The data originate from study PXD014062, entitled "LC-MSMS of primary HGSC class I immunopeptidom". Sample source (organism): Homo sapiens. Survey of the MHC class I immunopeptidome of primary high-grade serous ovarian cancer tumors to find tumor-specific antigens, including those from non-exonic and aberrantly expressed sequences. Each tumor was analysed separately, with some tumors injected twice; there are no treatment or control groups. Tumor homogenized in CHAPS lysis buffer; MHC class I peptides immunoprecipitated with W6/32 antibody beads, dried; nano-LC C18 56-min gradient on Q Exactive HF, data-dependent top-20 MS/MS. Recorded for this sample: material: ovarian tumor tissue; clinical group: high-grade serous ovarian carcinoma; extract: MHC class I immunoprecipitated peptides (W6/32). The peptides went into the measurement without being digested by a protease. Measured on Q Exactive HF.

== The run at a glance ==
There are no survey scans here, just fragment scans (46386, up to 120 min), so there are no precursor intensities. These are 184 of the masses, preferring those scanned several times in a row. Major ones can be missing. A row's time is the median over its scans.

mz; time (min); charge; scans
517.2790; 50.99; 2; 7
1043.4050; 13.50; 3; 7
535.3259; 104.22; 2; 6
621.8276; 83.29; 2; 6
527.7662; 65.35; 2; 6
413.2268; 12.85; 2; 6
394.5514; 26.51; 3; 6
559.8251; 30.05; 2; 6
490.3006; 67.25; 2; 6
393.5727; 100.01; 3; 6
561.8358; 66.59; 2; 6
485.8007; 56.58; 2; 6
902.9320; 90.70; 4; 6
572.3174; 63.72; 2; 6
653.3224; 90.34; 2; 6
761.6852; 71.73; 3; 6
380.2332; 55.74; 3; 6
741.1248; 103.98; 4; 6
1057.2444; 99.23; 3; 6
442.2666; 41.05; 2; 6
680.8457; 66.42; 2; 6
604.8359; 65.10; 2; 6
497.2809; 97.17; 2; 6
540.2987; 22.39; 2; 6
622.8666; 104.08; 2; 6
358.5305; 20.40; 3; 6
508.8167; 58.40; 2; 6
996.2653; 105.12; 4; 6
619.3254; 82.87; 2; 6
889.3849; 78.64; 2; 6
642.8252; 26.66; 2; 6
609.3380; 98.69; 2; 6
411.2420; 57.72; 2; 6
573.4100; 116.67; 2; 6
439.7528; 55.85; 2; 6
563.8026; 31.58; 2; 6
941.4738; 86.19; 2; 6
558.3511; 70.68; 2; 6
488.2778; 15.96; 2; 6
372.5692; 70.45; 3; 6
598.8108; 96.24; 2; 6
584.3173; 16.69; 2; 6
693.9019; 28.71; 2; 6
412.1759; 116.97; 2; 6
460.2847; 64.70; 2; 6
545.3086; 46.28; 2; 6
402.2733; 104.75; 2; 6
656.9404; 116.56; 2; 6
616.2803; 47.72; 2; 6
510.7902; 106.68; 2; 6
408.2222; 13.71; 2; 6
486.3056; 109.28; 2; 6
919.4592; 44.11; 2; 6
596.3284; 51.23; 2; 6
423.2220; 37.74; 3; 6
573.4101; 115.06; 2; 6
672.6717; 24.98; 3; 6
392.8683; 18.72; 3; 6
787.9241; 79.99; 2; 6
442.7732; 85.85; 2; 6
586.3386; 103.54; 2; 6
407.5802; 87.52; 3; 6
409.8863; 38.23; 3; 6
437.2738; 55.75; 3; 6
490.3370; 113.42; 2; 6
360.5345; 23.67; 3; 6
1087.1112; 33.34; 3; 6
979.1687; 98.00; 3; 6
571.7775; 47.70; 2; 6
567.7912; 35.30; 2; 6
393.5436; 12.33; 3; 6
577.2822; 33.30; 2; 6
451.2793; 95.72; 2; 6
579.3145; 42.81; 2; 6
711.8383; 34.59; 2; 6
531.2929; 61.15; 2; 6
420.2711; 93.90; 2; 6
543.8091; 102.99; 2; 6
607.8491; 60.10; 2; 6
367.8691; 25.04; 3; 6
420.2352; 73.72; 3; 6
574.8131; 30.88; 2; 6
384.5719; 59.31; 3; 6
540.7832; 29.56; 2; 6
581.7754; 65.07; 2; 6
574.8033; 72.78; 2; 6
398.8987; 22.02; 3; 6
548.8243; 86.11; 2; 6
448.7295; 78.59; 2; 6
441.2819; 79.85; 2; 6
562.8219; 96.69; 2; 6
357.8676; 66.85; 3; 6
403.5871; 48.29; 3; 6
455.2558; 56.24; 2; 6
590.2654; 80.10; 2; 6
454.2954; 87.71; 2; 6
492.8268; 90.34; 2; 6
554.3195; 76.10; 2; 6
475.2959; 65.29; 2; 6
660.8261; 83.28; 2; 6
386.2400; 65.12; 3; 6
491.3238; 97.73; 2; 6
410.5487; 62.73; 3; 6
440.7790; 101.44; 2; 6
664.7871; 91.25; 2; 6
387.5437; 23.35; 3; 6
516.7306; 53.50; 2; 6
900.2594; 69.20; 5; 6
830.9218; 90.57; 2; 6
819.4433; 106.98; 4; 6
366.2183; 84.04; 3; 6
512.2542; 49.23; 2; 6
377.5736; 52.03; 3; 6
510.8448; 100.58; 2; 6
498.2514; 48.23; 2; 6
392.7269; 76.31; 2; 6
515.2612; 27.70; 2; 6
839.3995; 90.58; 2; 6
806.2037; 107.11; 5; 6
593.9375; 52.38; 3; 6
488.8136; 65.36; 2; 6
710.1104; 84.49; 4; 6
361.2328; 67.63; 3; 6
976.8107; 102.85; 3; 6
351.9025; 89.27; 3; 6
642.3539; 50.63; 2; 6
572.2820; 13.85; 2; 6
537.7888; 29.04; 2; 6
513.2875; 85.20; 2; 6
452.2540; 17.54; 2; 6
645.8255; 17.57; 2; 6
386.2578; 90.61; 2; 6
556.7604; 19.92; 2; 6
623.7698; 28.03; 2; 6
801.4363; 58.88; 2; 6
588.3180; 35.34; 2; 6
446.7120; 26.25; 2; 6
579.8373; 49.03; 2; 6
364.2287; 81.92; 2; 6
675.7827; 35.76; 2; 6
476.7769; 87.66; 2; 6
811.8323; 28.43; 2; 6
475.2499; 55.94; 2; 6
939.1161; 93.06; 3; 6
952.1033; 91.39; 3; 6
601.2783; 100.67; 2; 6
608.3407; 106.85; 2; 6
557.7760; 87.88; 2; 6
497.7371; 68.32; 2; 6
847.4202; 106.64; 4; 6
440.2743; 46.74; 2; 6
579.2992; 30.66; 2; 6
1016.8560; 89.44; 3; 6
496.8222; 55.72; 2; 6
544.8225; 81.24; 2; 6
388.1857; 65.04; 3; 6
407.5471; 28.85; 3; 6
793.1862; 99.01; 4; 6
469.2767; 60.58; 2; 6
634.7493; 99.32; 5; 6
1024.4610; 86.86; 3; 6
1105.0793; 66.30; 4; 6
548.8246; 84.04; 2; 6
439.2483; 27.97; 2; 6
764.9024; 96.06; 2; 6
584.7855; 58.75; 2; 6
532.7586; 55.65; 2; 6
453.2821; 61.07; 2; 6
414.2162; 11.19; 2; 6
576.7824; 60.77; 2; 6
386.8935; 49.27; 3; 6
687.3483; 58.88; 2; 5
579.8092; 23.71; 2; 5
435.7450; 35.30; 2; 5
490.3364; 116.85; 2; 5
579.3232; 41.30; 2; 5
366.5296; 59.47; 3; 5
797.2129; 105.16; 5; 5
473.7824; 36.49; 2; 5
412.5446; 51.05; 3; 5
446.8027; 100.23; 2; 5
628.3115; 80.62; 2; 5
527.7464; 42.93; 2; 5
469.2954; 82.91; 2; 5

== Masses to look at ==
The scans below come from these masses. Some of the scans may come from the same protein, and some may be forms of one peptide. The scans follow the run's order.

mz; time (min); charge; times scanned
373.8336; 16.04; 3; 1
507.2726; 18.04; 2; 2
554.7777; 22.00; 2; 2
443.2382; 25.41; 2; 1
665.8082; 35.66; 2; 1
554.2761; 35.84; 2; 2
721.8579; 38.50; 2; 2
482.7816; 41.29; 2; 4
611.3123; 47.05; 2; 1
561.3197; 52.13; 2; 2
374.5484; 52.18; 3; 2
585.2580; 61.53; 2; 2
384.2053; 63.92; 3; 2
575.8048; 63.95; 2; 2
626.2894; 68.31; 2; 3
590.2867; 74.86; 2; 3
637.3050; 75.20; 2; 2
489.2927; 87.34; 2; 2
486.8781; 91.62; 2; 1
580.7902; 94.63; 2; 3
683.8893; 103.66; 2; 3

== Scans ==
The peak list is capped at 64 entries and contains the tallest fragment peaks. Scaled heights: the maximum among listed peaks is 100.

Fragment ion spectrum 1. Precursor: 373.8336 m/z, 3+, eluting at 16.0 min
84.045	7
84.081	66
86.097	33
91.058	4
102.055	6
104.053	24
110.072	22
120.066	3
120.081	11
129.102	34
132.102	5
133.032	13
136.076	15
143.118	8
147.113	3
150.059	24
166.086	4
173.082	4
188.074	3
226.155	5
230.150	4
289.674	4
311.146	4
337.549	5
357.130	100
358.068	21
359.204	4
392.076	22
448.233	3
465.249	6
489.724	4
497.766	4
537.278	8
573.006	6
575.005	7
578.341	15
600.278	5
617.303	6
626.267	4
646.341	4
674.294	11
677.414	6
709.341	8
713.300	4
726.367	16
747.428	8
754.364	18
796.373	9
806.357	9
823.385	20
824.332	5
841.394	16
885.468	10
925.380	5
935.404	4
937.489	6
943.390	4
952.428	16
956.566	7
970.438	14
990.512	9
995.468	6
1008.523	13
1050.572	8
Assignment: KPYNNHSEM
How sure: 99%
From: m7GpppN-mRNA hydrolase (DCP2, Q8IU60)
Assignments: y1 +M = 150.059, b2 +KP = 226.155, b5 +YNN = 617.303, b6 +H = 754.364, b7 +S = 841.394, b8 +E = 970.438, b5-17 = 600.278, b7-18 = 823.385, b8-18 = 952.428, a6 = 726.367, int PYNNH = 626.267, int PYNNHS = 713.300, imm E-18 = 84.045, imm K-17 = 84.081, imm E = 102.055, imm M = 104.053, imm H = 110.072, imm Y = 136.076

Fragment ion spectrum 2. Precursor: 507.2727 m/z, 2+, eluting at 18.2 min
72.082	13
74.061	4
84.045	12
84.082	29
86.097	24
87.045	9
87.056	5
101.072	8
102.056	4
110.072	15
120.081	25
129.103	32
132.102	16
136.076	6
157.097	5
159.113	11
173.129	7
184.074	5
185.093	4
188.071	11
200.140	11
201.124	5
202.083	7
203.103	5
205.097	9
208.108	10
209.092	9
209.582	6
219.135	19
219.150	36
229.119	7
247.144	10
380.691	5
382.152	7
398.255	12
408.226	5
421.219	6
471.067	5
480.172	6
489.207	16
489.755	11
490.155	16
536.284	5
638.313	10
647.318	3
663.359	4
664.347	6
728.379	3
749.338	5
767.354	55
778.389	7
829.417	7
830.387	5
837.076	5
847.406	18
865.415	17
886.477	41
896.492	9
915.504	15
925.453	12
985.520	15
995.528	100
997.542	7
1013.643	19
Assignment: QPAKQQNSL
How sure: 90%
From: m7GpppN-mRNA hydrolase (DCP2, Q8IU60)
Assignments: y1 +L = 132.102, y2 +S = 219.135, y2-18 = 201.124, b2-18 = 208.108, b2-17 = 209.092, b4-17 = 408.226, b5-17 = 536.284, b6-18 = 663.359, b6-17 = 664.347, b7-17 = 778.389, b8-17 = 865.415, a1 = 101.072, imm Q-17 = 84.045, imm K-17 = 84.082, imm L/I = 86.097, imm N = 87.056

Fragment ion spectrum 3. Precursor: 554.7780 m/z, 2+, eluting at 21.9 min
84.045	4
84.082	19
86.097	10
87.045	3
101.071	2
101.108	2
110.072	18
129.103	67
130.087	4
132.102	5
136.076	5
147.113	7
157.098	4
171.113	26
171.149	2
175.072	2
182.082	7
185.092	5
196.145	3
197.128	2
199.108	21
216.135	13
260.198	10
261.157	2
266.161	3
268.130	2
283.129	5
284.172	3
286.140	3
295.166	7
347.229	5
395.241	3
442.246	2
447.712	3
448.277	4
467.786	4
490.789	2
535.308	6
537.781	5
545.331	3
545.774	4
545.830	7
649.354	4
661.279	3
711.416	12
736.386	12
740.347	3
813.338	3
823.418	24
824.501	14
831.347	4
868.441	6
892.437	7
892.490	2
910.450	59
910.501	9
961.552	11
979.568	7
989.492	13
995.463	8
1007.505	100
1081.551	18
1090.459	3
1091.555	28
Assignment: TPSSSNSTSKL
How sure: 99%
From: Phosphatidylinositol-binding clathrin assembly protein (PICALM, Q13492)
Assignments: y1 +L = 132.102, y2 +K = 260.198, y3 +S = 347.229, y4 +T = 448.277, y5 +S = 535.308, y6 +N = 649.354, y7 +S = 736.386, y8 +S = 823.418, y9 +S = 910.450, y10 +P = 1007.505, b2 +TP = 199.108, b3 +S = 286.140, b7 = 661.279, y9-18 = 892.437, y10-18 = 989.492, b3-18 = 268.130, b9-18 = 831.347, a2 = 171.113, precursor-18^2 = 545.774, int PS-28 = 157.098, int SS = 175.072, int PS = 185.092, int SK = 216.135, imm K-17 = 84.082, imm L/I = 86.097, imm K = 101.108

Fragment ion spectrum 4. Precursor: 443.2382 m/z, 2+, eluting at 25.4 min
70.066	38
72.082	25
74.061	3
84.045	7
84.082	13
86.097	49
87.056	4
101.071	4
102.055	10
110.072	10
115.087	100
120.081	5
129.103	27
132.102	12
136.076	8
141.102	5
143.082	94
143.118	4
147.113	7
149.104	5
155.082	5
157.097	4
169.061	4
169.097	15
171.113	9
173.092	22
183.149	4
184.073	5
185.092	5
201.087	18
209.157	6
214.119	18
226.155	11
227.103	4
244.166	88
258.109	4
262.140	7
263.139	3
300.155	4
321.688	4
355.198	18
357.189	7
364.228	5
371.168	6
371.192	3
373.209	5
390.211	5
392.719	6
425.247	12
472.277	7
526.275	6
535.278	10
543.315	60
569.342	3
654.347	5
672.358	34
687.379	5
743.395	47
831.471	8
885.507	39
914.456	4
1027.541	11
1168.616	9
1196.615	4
Assignment: AAAEGLEPK
How sure: 99%
From: Protein phosphatase inhibitor 2 family member B (PPP1R2B, Q6NXS1) (or a close relative)
Assignments: y1 +K = 147.113, y2 +P = 244.166, y3 +E = 373.209, y5 +GL = 543.315, y6 +E = 672.358, y7 +A = 743.395, b2 +AA = 143.082, b3 +A = 214.119, y1-18 = 129.103, y2-18 = 226.155, y3-18 = 355.198, y6-18 = 654.347, a2 = 115.087, int GL-28 = 143.118, int GL = 171.113, int AE-28 = 173.092, int AE = 201.087, int EP = 227.103, int AEG = 258.109, int EGL = 300.155, int AEGL = 371.192, imm P = 70.066, imm E-18 = 84.045, imm K-17 = 84.082, imm L/I = 86.097, imm E = 102.055

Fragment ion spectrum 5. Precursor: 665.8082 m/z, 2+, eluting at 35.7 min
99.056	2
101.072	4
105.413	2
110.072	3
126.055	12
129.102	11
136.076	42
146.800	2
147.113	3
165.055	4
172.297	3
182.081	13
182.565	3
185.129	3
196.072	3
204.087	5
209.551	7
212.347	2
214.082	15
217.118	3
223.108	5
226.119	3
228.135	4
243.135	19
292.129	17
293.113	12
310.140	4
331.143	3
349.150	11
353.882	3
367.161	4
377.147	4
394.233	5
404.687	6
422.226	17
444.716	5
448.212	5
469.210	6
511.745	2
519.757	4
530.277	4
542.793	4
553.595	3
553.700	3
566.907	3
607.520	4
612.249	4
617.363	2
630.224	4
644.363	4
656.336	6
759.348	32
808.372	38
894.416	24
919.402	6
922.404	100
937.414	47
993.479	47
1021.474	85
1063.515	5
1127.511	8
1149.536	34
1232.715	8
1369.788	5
Assignment: RQHPHCYVQY
How sure: 99%
From: Exocyst complex component 3 (EXOC3, O60645)
Assignments: y1 +Y = 182.081, y2 +Q = 310.140, b3 +RQH = 422.226, b5 +PH = 656.336, b6 +C = 759.348, b7 +Y = 922.404, b8 +V = 1021.474, b9 +Q = 1149.536, y2-18 = 292.129, y2-17 = 293.113, a3 = 394.233, a7 = 894.416, a8 = 993.479, int VQ = 228.135, imm Q = 101.072, imm H = 110.072, imm Y = 136.076

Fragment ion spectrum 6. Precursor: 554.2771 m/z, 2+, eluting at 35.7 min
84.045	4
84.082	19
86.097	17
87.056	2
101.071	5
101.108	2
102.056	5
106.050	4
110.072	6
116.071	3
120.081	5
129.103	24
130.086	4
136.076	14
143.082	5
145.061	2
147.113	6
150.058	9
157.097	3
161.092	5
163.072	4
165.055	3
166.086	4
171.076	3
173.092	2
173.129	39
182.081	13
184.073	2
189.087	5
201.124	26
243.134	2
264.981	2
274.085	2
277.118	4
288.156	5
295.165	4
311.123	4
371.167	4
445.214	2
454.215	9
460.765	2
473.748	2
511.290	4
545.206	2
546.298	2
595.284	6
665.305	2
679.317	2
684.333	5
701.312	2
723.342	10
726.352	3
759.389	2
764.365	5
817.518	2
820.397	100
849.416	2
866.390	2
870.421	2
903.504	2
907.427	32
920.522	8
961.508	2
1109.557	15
Assignment: SLSPQDRAAY
How sure: 98%
From: Nucleolar transcription factor 1 (UBTF, P17480)
Assignments: y1 +Y = 182.081, y5 = 595.284, y6 +Q = 723.342, y7 +P = 820.397, y8 +S = 907.427, y8^2 = 454.215, b2 +SL = 201.124, b3 +S = 288.156, y8-18^2 = 445.214, a2 = 173.129, int AA = 143.082, imm Q-17 = 84.045, imm L/I = 86.097, imm Q = 101.071, imm Y = 136.076

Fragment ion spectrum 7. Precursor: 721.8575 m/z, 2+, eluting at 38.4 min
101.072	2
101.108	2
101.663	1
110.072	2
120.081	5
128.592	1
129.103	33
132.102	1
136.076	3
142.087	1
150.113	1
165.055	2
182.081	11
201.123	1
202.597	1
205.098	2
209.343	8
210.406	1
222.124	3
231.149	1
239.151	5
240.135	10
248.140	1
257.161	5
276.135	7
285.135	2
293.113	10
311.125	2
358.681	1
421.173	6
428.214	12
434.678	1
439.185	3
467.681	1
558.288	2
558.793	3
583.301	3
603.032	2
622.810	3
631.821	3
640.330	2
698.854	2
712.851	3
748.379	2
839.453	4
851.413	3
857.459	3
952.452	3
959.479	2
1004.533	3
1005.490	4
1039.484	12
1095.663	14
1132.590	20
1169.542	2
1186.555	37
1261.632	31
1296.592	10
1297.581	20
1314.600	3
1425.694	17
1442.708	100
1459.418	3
Assignment: KQFSTKHFQEY
How sure: 99%
From: Schlafen family member 11 (SLFN11, Q7Z7L1)
Assignments: y1 +Y = 182.081, y2 +E = 311.125, y3 +Q = 439.185, y6 +KHF = 851.413, y7 +T = 952.452, y8 +S = 1039.484, y9 +F = 1186.555, y10 +Q = 1314.600, b2 +KQ = 257.161, b7 = 857.459, b8 +F = 1004.533, b9 +Q = 1132.590, b10 +E = 1261.632, y2-18 = 293.113, y3-18 = 421.173, y10-18 = 1296.592, y10-17 = 1297.581, b2-18 = 239.151, b2-17 = 240.135, b7-18 = 839.453, b9-17^2 = 558.288, b10-17^2 = 622.810, a1 = 101.108, precursor-18^2 = 712.851, precursor = 1442.708, int QF-28 = 248.140, int QF = 276.135, int HF = 285.135, imm Q = 101.072, imm H = 110.072, imm F = 120.081, imm Y = 136.076

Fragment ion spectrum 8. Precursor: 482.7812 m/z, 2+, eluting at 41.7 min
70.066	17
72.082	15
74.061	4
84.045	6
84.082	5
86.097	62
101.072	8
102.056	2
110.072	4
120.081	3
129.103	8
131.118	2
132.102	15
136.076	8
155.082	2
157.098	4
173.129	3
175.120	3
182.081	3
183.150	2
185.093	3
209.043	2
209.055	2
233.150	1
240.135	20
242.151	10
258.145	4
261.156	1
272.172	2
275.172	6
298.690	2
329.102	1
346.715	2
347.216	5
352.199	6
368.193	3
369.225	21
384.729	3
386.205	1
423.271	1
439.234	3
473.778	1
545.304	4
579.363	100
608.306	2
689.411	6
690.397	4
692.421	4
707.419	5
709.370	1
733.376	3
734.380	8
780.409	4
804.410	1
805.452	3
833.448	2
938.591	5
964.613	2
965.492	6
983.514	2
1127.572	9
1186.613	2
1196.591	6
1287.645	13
Assignment: unidentified

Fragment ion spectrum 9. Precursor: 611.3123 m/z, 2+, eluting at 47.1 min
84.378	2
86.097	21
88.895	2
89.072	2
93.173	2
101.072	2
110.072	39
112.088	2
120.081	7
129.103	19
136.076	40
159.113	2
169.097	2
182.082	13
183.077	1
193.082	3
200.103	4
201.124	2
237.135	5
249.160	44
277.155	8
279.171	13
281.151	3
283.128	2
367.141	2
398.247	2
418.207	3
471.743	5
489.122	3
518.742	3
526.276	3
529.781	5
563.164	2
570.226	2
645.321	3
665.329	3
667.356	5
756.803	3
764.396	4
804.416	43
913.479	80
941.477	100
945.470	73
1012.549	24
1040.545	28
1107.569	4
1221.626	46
Assignment: YISFRHHVY
How sure: 98%
From: U3 small nucleolar ribonucleoprotein protein IMP4 (IMP4, Q96G21)
Assignments: y1 +Y = 182.082, y2 +V = 281.151, y3 +H = 418.207, y7 = 945.470, y8^2 +I = 529.781, b2 +YI = 277.155, b5 +SFR = 667.356, b6 +H = 804.416, b7 +H = 941.477, b8 +V = 1040.545, a2 = 249.160, a7 = 913.479, a8 = 1012.549, precursor = 1221.626, int IS = 201.124, int HV = 237.135, imm L/I = 86.097, imm H = 110.072, imm R-17 = 112.088, imm F = 120.081, imm Y = 136.076

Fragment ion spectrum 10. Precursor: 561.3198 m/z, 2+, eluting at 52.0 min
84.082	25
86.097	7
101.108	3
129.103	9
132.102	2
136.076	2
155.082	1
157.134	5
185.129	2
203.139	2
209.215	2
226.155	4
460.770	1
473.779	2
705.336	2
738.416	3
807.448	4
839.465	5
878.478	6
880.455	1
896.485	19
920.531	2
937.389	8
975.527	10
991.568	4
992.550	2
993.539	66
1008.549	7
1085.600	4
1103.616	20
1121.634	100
Assignment: KPGTSYRVTL
How sure: 99%
From: Spondin-1 (SPON1, Q9HCB6)
Assignments: y1 +L = 132.102, y6 = 738.416, y7 +T = 839.465, y8 +G = 896.485, y9 +P = 993.539, b2 +KP = 226.155, y8-18 = 878.478, y9-18 = 975.527, a1 = 101.108, precursor = 1121.634, imm K-17 = 84.082, imm L/I = 86.097, imm Y = 136.076

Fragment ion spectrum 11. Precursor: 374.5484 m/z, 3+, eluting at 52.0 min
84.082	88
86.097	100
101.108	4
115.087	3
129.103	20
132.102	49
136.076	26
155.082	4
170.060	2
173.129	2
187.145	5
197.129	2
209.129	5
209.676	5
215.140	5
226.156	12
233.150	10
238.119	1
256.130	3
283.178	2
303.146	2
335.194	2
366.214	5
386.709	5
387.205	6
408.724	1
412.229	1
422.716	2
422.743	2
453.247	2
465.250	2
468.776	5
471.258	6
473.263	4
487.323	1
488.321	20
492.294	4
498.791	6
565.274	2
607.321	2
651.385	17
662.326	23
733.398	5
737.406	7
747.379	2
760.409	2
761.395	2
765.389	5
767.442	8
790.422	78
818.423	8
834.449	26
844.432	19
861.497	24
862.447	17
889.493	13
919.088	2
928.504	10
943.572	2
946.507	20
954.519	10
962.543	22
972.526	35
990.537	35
Assignment: KPGTSYRVTL
How sure: 99%
From: Spondin-1 (SPON1, Q9HCB6)
Assignments: y1 +L = 132.102, y2 +T = 233.150, y4 +RV = 488.321, y5 +Y = 651.385, b2 +KP = 226.156, b3 +G = 283.178, b5 +TS = 471.258, b7 +YR = 790.422, b8 +V = 889.493, b9 +T = 990.537, y2-18 = 215.140, b2-17 = 209.129, b4-18 = 366.214, b5-18 = 453.247, b7-18^2 = 386.709, b7-17^2 = 387.205, b9-18 = 972.526, a1 = 101.108, a8 = 861.497, a9 = 962.543, int PG = 155.082, int PGT-18 = 238.119, int PGT = 256.130, int PGTSYR = 662.326, imm K-17 = 84.082, imm L/I = 86.097, imm Y = 136.076

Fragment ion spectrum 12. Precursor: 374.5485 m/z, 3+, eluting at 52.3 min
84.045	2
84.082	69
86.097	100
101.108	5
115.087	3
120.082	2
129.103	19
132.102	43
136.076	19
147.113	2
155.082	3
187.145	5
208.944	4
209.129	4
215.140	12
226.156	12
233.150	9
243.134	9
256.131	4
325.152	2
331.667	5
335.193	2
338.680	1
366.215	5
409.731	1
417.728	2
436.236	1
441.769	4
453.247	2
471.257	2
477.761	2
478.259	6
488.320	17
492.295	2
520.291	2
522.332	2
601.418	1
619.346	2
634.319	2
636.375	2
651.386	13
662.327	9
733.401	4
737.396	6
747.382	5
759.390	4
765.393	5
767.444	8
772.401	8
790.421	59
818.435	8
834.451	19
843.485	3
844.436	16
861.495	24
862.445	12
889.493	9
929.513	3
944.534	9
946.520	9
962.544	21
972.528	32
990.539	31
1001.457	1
Same precursor as scan 11 and at about the same time. The peaks in common include scan 11's b5, b7, b8, b9, y1, y2, y4 and y5.
Assignment: KPGTSYRVTL
How sure: 99%
From: Spondin-1 (SPON1, Q9HCB6)
Assignments: y1 +L = 132.102, y2 +T = 233.150, y4 +RV = 488.320, y5 +Y = 651.386, b2 +KP = 226.156, b5 +GTS = 471.257, b6 +Y = 634.319, b7 +R = 790.421, b8 +V = 889.493, b9 +T = 990.539, y2-18 = 215.140, b2-17 = 209.129, b4-18 = 366.215, b5-18 = 453.247, b9-18 = 972.528, a1 = 101.108, a8 = 861.495, a9 = 962.544, int PG = 155.082, int PGT = 256.131, int YRVT = 520.291, int PGTSYR = 662.327, imm K-17 = 84.082, imm L/I = 86.097, imm Y = 136.076

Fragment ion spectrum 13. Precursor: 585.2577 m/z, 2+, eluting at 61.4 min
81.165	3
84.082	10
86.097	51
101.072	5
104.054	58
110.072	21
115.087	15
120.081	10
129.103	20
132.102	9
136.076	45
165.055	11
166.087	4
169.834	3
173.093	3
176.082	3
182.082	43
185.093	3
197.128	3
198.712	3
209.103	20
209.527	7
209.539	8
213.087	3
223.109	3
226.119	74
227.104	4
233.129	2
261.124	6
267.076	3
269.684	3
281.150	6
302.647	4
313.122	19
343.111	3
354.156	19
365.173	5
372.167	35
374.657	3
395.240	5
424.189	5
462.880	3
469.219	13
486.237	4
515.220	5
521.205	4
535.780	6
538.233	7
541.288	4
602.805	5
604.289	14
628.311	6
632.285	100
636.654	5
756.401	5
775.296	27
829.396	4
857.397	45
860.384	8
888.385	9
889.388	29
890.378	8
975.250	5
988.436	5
Assignment: HAYPYPQMY
How sure: 99%
From: Zinc finger protein 608 (ZNF608, Q9ULD9)
Assignments: y1 +Y = 182.082, y2 +M = 313.122, y4 +PQ = 538.233, b2 +HA = 209.103, b3 +Y = 372.167, b4 +P = 469.219, b5 +Y = 632.285, b6^2 +P = 365.173, b7 +Q = 857.397, b8 +M = 988.436, y4-17 = 521.205, b3-18 = 354.156, a5 = 604.289, a7 = 829.396, int PQ = 226.119, int YP-28 = 233.129, int YP = 261.124, int YPY = 424.189, int PYPQ = 486.237, imm Q = 101.072, imm M = 104.054, imm H = 110.072, imm Y = 136.076

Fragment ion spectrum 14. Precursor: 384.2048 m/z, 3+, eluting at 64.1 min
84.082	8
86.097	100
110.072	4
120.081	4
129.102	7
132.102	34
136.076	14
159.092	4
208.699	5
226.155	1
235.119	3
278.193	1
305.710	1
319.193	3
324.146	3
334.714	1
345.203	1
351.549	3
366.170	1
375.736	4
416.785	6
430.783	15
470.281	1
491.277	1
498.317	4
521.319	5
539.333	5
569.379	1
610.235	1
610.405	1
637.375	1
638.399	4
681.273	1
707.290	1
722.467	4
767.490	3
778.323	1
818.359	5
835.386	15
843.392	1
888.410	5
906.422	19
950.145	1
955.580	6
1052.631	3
Assignment: KPHWNDGAIL
How sure: 90%
From: Signal transducer and activator of transcription 5B (STAT5B, P51692) (or a close relative)
Assignments: y1 +L = 132.102, b2 +KP = 226.155, b7 = 835.386, b8 +A = 906.422, b3-18 = 345.203, b7-17 = 818.359, b8-18 = 888.410, int PH = 235.119, int HW = 324.146, int PHWNDG = 707.290, imm K-17 = 84.082, imm L/I = 86.097, imm H = 110.072, imm W = 159.092

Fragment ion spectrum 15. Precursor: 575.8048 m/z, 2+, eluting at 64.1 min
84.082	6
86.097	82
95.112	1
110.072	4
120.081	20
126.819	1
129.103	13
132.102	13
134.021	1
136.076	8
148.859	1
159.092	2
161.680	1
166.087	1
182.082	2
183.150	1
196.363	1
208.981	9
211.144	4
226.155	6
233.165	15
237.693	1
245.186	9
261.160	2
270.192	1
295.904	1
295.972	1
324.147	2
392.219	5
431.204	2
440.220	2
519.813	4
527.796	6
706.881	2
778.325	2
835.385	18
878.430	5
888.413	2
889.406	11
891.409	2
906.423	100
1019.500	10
Same neutral mass as scan 14, in a different charge state and at about the same time. The peaks in common include that scan's b2, b7, b8 and y1.
Assignment: KPHWNDGAIL
How sure: 90%
From: Signal transducer and activator of transcription 5B (STAT5B, P51692) (or a close relative)
Assignments: y1 +L = 132.102, y2 +I = 245.186, b2 +KP = 226.155, b7 = 835.385, b8 +A = 906.423, b9 +I = 1019.500, b8-18 = 888.413, a8 = 878.430, int HW = 324.147, imm K-17 = 84.082, imm L/I = 86.097, imm H = 110.072, imm W = 159.092

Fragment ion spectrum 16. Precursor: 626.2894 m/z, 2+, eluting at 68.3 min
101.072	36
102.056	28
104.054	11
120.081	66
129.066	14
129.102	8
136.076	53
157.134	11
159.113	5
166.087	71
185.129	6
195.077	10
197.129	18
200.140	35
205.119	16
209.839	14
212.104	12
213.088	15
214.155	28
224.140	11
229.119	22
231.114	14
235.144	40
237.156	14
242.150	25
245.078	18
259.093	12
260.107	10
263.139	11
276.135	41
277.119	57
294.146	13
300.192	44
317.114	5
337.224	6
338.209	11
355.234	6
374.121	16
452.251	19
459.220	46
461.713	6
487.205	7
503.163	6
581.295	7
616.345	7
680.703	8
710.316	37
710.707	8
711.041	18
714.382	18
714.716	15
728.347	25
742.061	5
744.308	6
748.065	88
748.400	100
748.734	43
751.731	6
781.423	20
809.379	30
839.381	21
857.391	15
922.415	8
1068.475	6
Assignment: QIIDEEETQF
How sure: 99%
From: Spondin-1 (SPON1, Q9HCB6)
Assignments: y1 +F = 166.087, y2 +Q = 294.146, b2 +QI = 242.150, b3 +I = 355.234, b6 +DEE = 728.347, b7 +E = 857.391, y2-18 = 276.135, y2-17 = 277.119, b2-18 = 224.140, b3-18 = 337.224, b3-17 = 338.209, b4-18 = 452.251, b5-18 = 581.295, b7-18 = 839.381, a1 = 101.072, a2 = 214.155, int DEE = 374.121, int IDEE = 487.205, int DEEE = 503.163, imm E = 102.056, imm F = 120.081

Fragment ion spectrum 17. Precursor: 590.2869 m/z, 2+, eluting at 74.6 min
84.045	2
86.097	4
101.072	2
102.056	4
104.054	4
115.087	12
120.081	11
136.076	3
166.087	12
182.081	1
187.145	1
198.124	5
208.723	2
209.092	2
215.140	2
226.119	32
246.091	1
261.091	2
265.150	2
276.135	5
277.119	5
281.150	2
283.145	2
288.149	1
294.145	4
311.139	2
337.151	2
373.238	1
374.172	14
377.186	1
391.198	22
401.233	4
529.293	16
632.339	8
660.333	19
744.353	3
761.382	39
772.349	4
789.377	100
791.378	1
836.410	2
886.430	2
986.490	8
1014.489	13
Assignment: RMIQMEPQF
How sure: 99%
From: Spondin-1 (SPON1, Q9HCB6)
Assignments: y1 +F = 166.087, y2 +Q = 294.145, y3 +P = 391.198, b2 +RM = 288.149, b3 +I = 401.233, b4 +Q = 529.293, b4^2 = 265.150, b5 +M = 660.333, b6 +E = 789.377, b7 +P = 886.430, b8 +Q = 1014.489, y2-18 = 276.135, y2-17 = 277.119, y3-17 = 374.172, b6-17 = 772.349, a3 = 373.238, a5 = 632.339, a6 = 761.382, a8 = 986.490, int PQ-28 = 198.124, int PQ = 226.119, int ME = 261.091, imm E-18 = 84.045, imm L/I = 86.097, imm Q = 101.072, imm E = 102.056, imm M = 104.054, imm F = 120.081

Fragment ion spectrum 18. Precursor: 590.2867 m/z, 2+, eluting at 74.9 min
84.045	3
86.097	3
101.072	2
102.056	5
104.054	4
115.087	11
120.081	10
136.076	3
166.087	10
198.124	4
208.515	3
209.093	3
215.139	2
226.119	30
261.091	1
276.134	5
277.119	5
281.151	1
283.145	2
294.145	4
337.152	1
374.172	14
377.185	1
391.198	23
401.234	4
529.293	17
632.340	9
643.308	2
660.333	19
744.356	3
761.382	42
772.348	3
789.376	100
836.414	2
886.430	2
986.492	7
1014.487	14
Same precursor as scan 17 and at about the same time. The peaks in common include that scan's b4, b5, b6, b7, b8, y1, y2 and y3.
Assignment: RMIQMEPQF
How sure: 99%
From: Spondin-1 (SPON1, Q9HCB6)
Assignments: y1 +F = 166.087, y2 +Q = 294.145, y3 +P = 391.198, b3 +RMI = 401.234, b4 +Q = 529.293, b5 +M = 660.333, b6 +E = 789.376, b7 +P = 886.430, b8 +Q = 1014.487, y2-18 = 276.134, y2-17 = 277.119, y3-17 = 374.172, b5-17 = 643.308, b6-17 = 772.348, a5 = 632.340, a6 = 761.382, a8 = 986.492, int PQ-28 = 198.124, int PQ = 226.119, int ME = 261.091, imm E-18 = 84.045, imm L/I = 86.097, imm Q = 101.072, imm E = 102.056, imm M = 104.054, imm F = 120.081

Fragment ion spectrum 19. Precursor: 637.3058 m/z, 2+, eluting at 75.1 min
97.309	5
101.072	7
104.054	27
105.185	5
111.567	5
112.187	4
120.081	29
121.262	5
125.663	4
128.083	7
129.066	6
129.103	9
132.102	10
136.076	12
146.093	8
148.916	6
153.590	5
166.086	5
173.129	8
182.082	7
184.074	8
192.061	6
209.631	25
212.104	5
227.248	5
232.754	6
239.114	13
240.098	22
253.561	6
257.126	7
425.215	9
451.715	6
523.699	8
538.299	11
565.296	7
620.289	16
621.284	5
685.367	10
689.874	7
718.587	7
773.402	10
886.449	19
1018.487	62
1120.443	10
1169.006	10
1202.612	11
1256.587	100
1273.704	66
Assignment: QQMNSFLSRY
How sure: 99%
From: Exocyst complex component 3 (EXOC3, O60645)
Assignments: y1 +Y = 182.082, y3 +SR = 425.215, y4 +L = 538.299, y5 +F = 685.367, y7 +NS = 886.449, b2 +QQ = 257.126, b2-18 = 239.114, b2-17 = 240.098, a1 = 101.072, imm M = 104.054, imm F = 120.081, imm Y = 136.076

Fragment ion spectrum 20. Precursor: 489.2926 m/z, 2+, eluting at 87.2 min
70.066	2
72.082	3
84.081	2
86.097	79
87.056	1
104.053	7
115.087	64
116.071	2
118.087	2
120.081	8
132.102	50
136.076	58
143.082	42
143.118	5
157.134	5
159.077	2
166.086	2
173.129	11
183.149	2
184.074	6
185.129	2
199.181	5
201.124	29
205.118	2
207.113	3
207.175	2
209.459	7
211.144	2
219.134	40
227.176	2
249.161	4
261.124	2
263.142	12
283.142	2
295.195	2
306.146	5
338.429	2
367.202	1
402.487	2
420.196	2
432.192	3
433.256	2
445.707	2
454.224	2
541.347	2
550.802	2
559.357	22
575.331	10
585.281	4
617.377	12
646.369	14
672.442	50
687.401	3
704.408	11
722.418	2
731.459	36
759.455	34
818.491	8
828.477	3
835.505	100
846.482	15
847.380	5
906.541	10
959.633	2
Assignment: AAYLRALSL
How sure: 99%
From: UDP-N-acetylglucosamine--peptide N-acetylglucosaminyltransferase 110 kDa subunit (OGT, O15294)
Assignments: y1 +L = 132.102, y2 +S = 219.134, y5 +RAL = 559.357, y6 +L = 672.442, y7 +Y = 835.505, y8 +A = 906.541, b2 +AA = 143.082, b3 +Y = 306.146, b5 +LR = 575.331, b6 +A = 646.369, b7 +L = 759.455, b8 +S = 846.482, y2-18 = 201.124, y5-18 = 541.347, b8-18 = 828.477, a2 = 115.087, a7 = 731.459, a8 = 818.491, int AL-28 = 157.134, int AL = 185.129, int YLR = 433.256, imm L/I = 86.097, imm Y = 136.076

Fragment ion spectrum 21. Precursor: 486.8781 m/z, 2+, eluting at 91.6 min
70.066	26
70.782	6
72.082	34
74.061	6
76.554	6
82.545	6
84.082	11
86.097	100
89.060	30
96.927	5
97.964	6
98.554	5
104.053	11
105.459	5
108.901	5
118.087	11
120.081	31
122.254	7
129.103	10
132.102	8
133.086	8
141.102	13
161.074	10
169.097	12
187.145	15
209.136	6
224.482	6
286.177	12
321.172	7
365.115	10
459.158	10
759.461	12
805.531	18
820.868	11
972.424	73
Assignment: no reliable match

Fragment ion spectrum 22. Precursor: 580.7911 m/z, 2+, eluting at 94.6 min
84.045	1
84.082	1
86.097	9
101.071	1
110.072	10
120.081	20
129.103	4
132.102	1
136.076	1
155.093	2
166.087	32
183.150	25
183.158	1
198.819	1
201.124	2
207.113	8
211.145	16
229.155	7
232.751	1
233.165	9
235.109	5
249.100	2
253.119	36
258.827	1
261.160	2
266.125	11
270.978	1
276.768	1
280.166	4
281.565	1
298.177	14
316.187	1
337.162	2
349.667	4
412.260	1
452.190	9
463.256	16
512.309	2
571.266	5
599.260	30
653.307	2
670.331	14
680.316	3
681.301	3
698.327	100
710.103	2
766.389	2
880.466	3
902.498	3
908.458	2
Assignment: HQADFVPISF
How sure: 99%
From: Molybdenum cofactor sulfurase (MOCOS, Q96EN8)
Assignments: y1 +F = 166.087, y2 +S = 253.119, y4 +PI = 463.256, b2 +HQ = 266.125, b3 +A = 337.162, b4 +D = 452.190, b5 +F = 599.260, b6 +V = 698.327, b6^2 = 349.667, b8 +PI = 908.458, y2-18 = 235.109, b2-17 = 249.100, b6-18 = 680.316, b6-17 = 681.301, a5 = 571.266, a6 = 670.331, a8 = 880.466, int PI-28 = 183.150, int IS = 201.124, int PI = 211.145, int PIS-18 = 280.166, int PIS = 298.177, imm Q-17 = 84.045, imm L/I = 86.097, imm Q = 101.071, imm H = 110.072, imm F = 120.081

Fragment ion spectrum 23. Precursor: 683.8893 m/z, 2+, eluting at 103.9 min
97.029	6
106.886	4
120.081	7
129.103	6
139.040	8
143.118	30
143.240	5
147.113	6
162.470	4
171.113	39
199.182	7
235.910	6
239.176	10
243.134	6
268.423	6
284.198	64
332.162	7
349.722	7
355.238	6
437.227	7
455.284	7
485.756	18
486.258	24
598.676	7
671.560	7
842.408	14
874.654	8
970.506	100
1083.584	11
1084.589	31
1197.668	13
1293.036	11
Assignment: no peptide assigned

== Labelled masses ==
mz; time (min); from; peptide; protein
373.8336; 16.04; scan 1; KPYNNHSEM; DCP2
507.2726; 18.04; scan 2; QPAKQQNSL; DCP2
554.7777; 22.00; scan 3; TPSSSNSTSKL; PICALM
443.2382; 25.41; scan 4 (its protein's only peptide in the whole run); AAAEGLEPK; PPP1R2B (or a close relative) (rests on one peptide)
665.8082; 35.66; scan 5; RQHPHCYVQY; EXOC3
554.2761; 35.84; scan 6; SLSPQDRAAY; UBTF
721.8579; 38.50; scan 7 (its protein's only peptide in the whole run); KQFSTKHFQEY; SLFN11 (rests on one peptide)
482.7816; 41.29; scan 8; unknown; -
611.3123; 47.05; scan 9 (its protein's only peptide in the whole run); YISFRHHVY; IMP4 (rests on one peptide)
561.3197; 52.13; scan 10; KPGTSYRVTL; SPON1
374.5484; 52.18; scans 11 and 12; KPGTSYRVTL; SPON1
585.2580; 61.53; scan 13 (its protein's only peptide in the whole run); HAYPYPQMY; ZNF608 (rests on one peptide)
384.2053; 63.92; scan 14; KPHWNDGAIL; STAT5B (or a close relative)
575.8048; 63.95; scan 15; KPHWNDGAIL; STAT5B (or a close relative)
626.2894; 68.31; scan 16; QIIDEEETQF; SPON1
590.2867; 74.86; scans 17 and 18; RMIQMEPQF; SPON1
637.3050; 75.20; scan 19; QQMNSFLSRY; EXOC3
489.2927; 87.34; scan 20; AAYLRALSL; OGT
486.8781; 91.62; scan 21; unknown; -
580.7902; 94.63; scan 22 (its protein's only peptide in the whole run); HQADFVPISF; MOCOS (rests on one peptide)
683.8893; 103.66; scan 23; unknown; -

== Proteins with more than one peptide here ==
- Scans 1 and 2: 2 peptides of m7GpppN-mRNA hydrolase (DCP2, Q8IU60). These scans cover residues 299-307 and 340-348 of its 420 residues.
- Scans 5 and 19: 2 peptides of Exocyst complex component 3 (EXOC3, O60645). These scans cover residues 456-465 and 480-489 of its 745 residues.
- Scans 10, 11, 12, 16, 17 and 18: 3 peptides of Spondin-1 (SPON1, Q9HCB6). These scans cover residues 73-82, 115-124 and 693-701 of its 807 residues.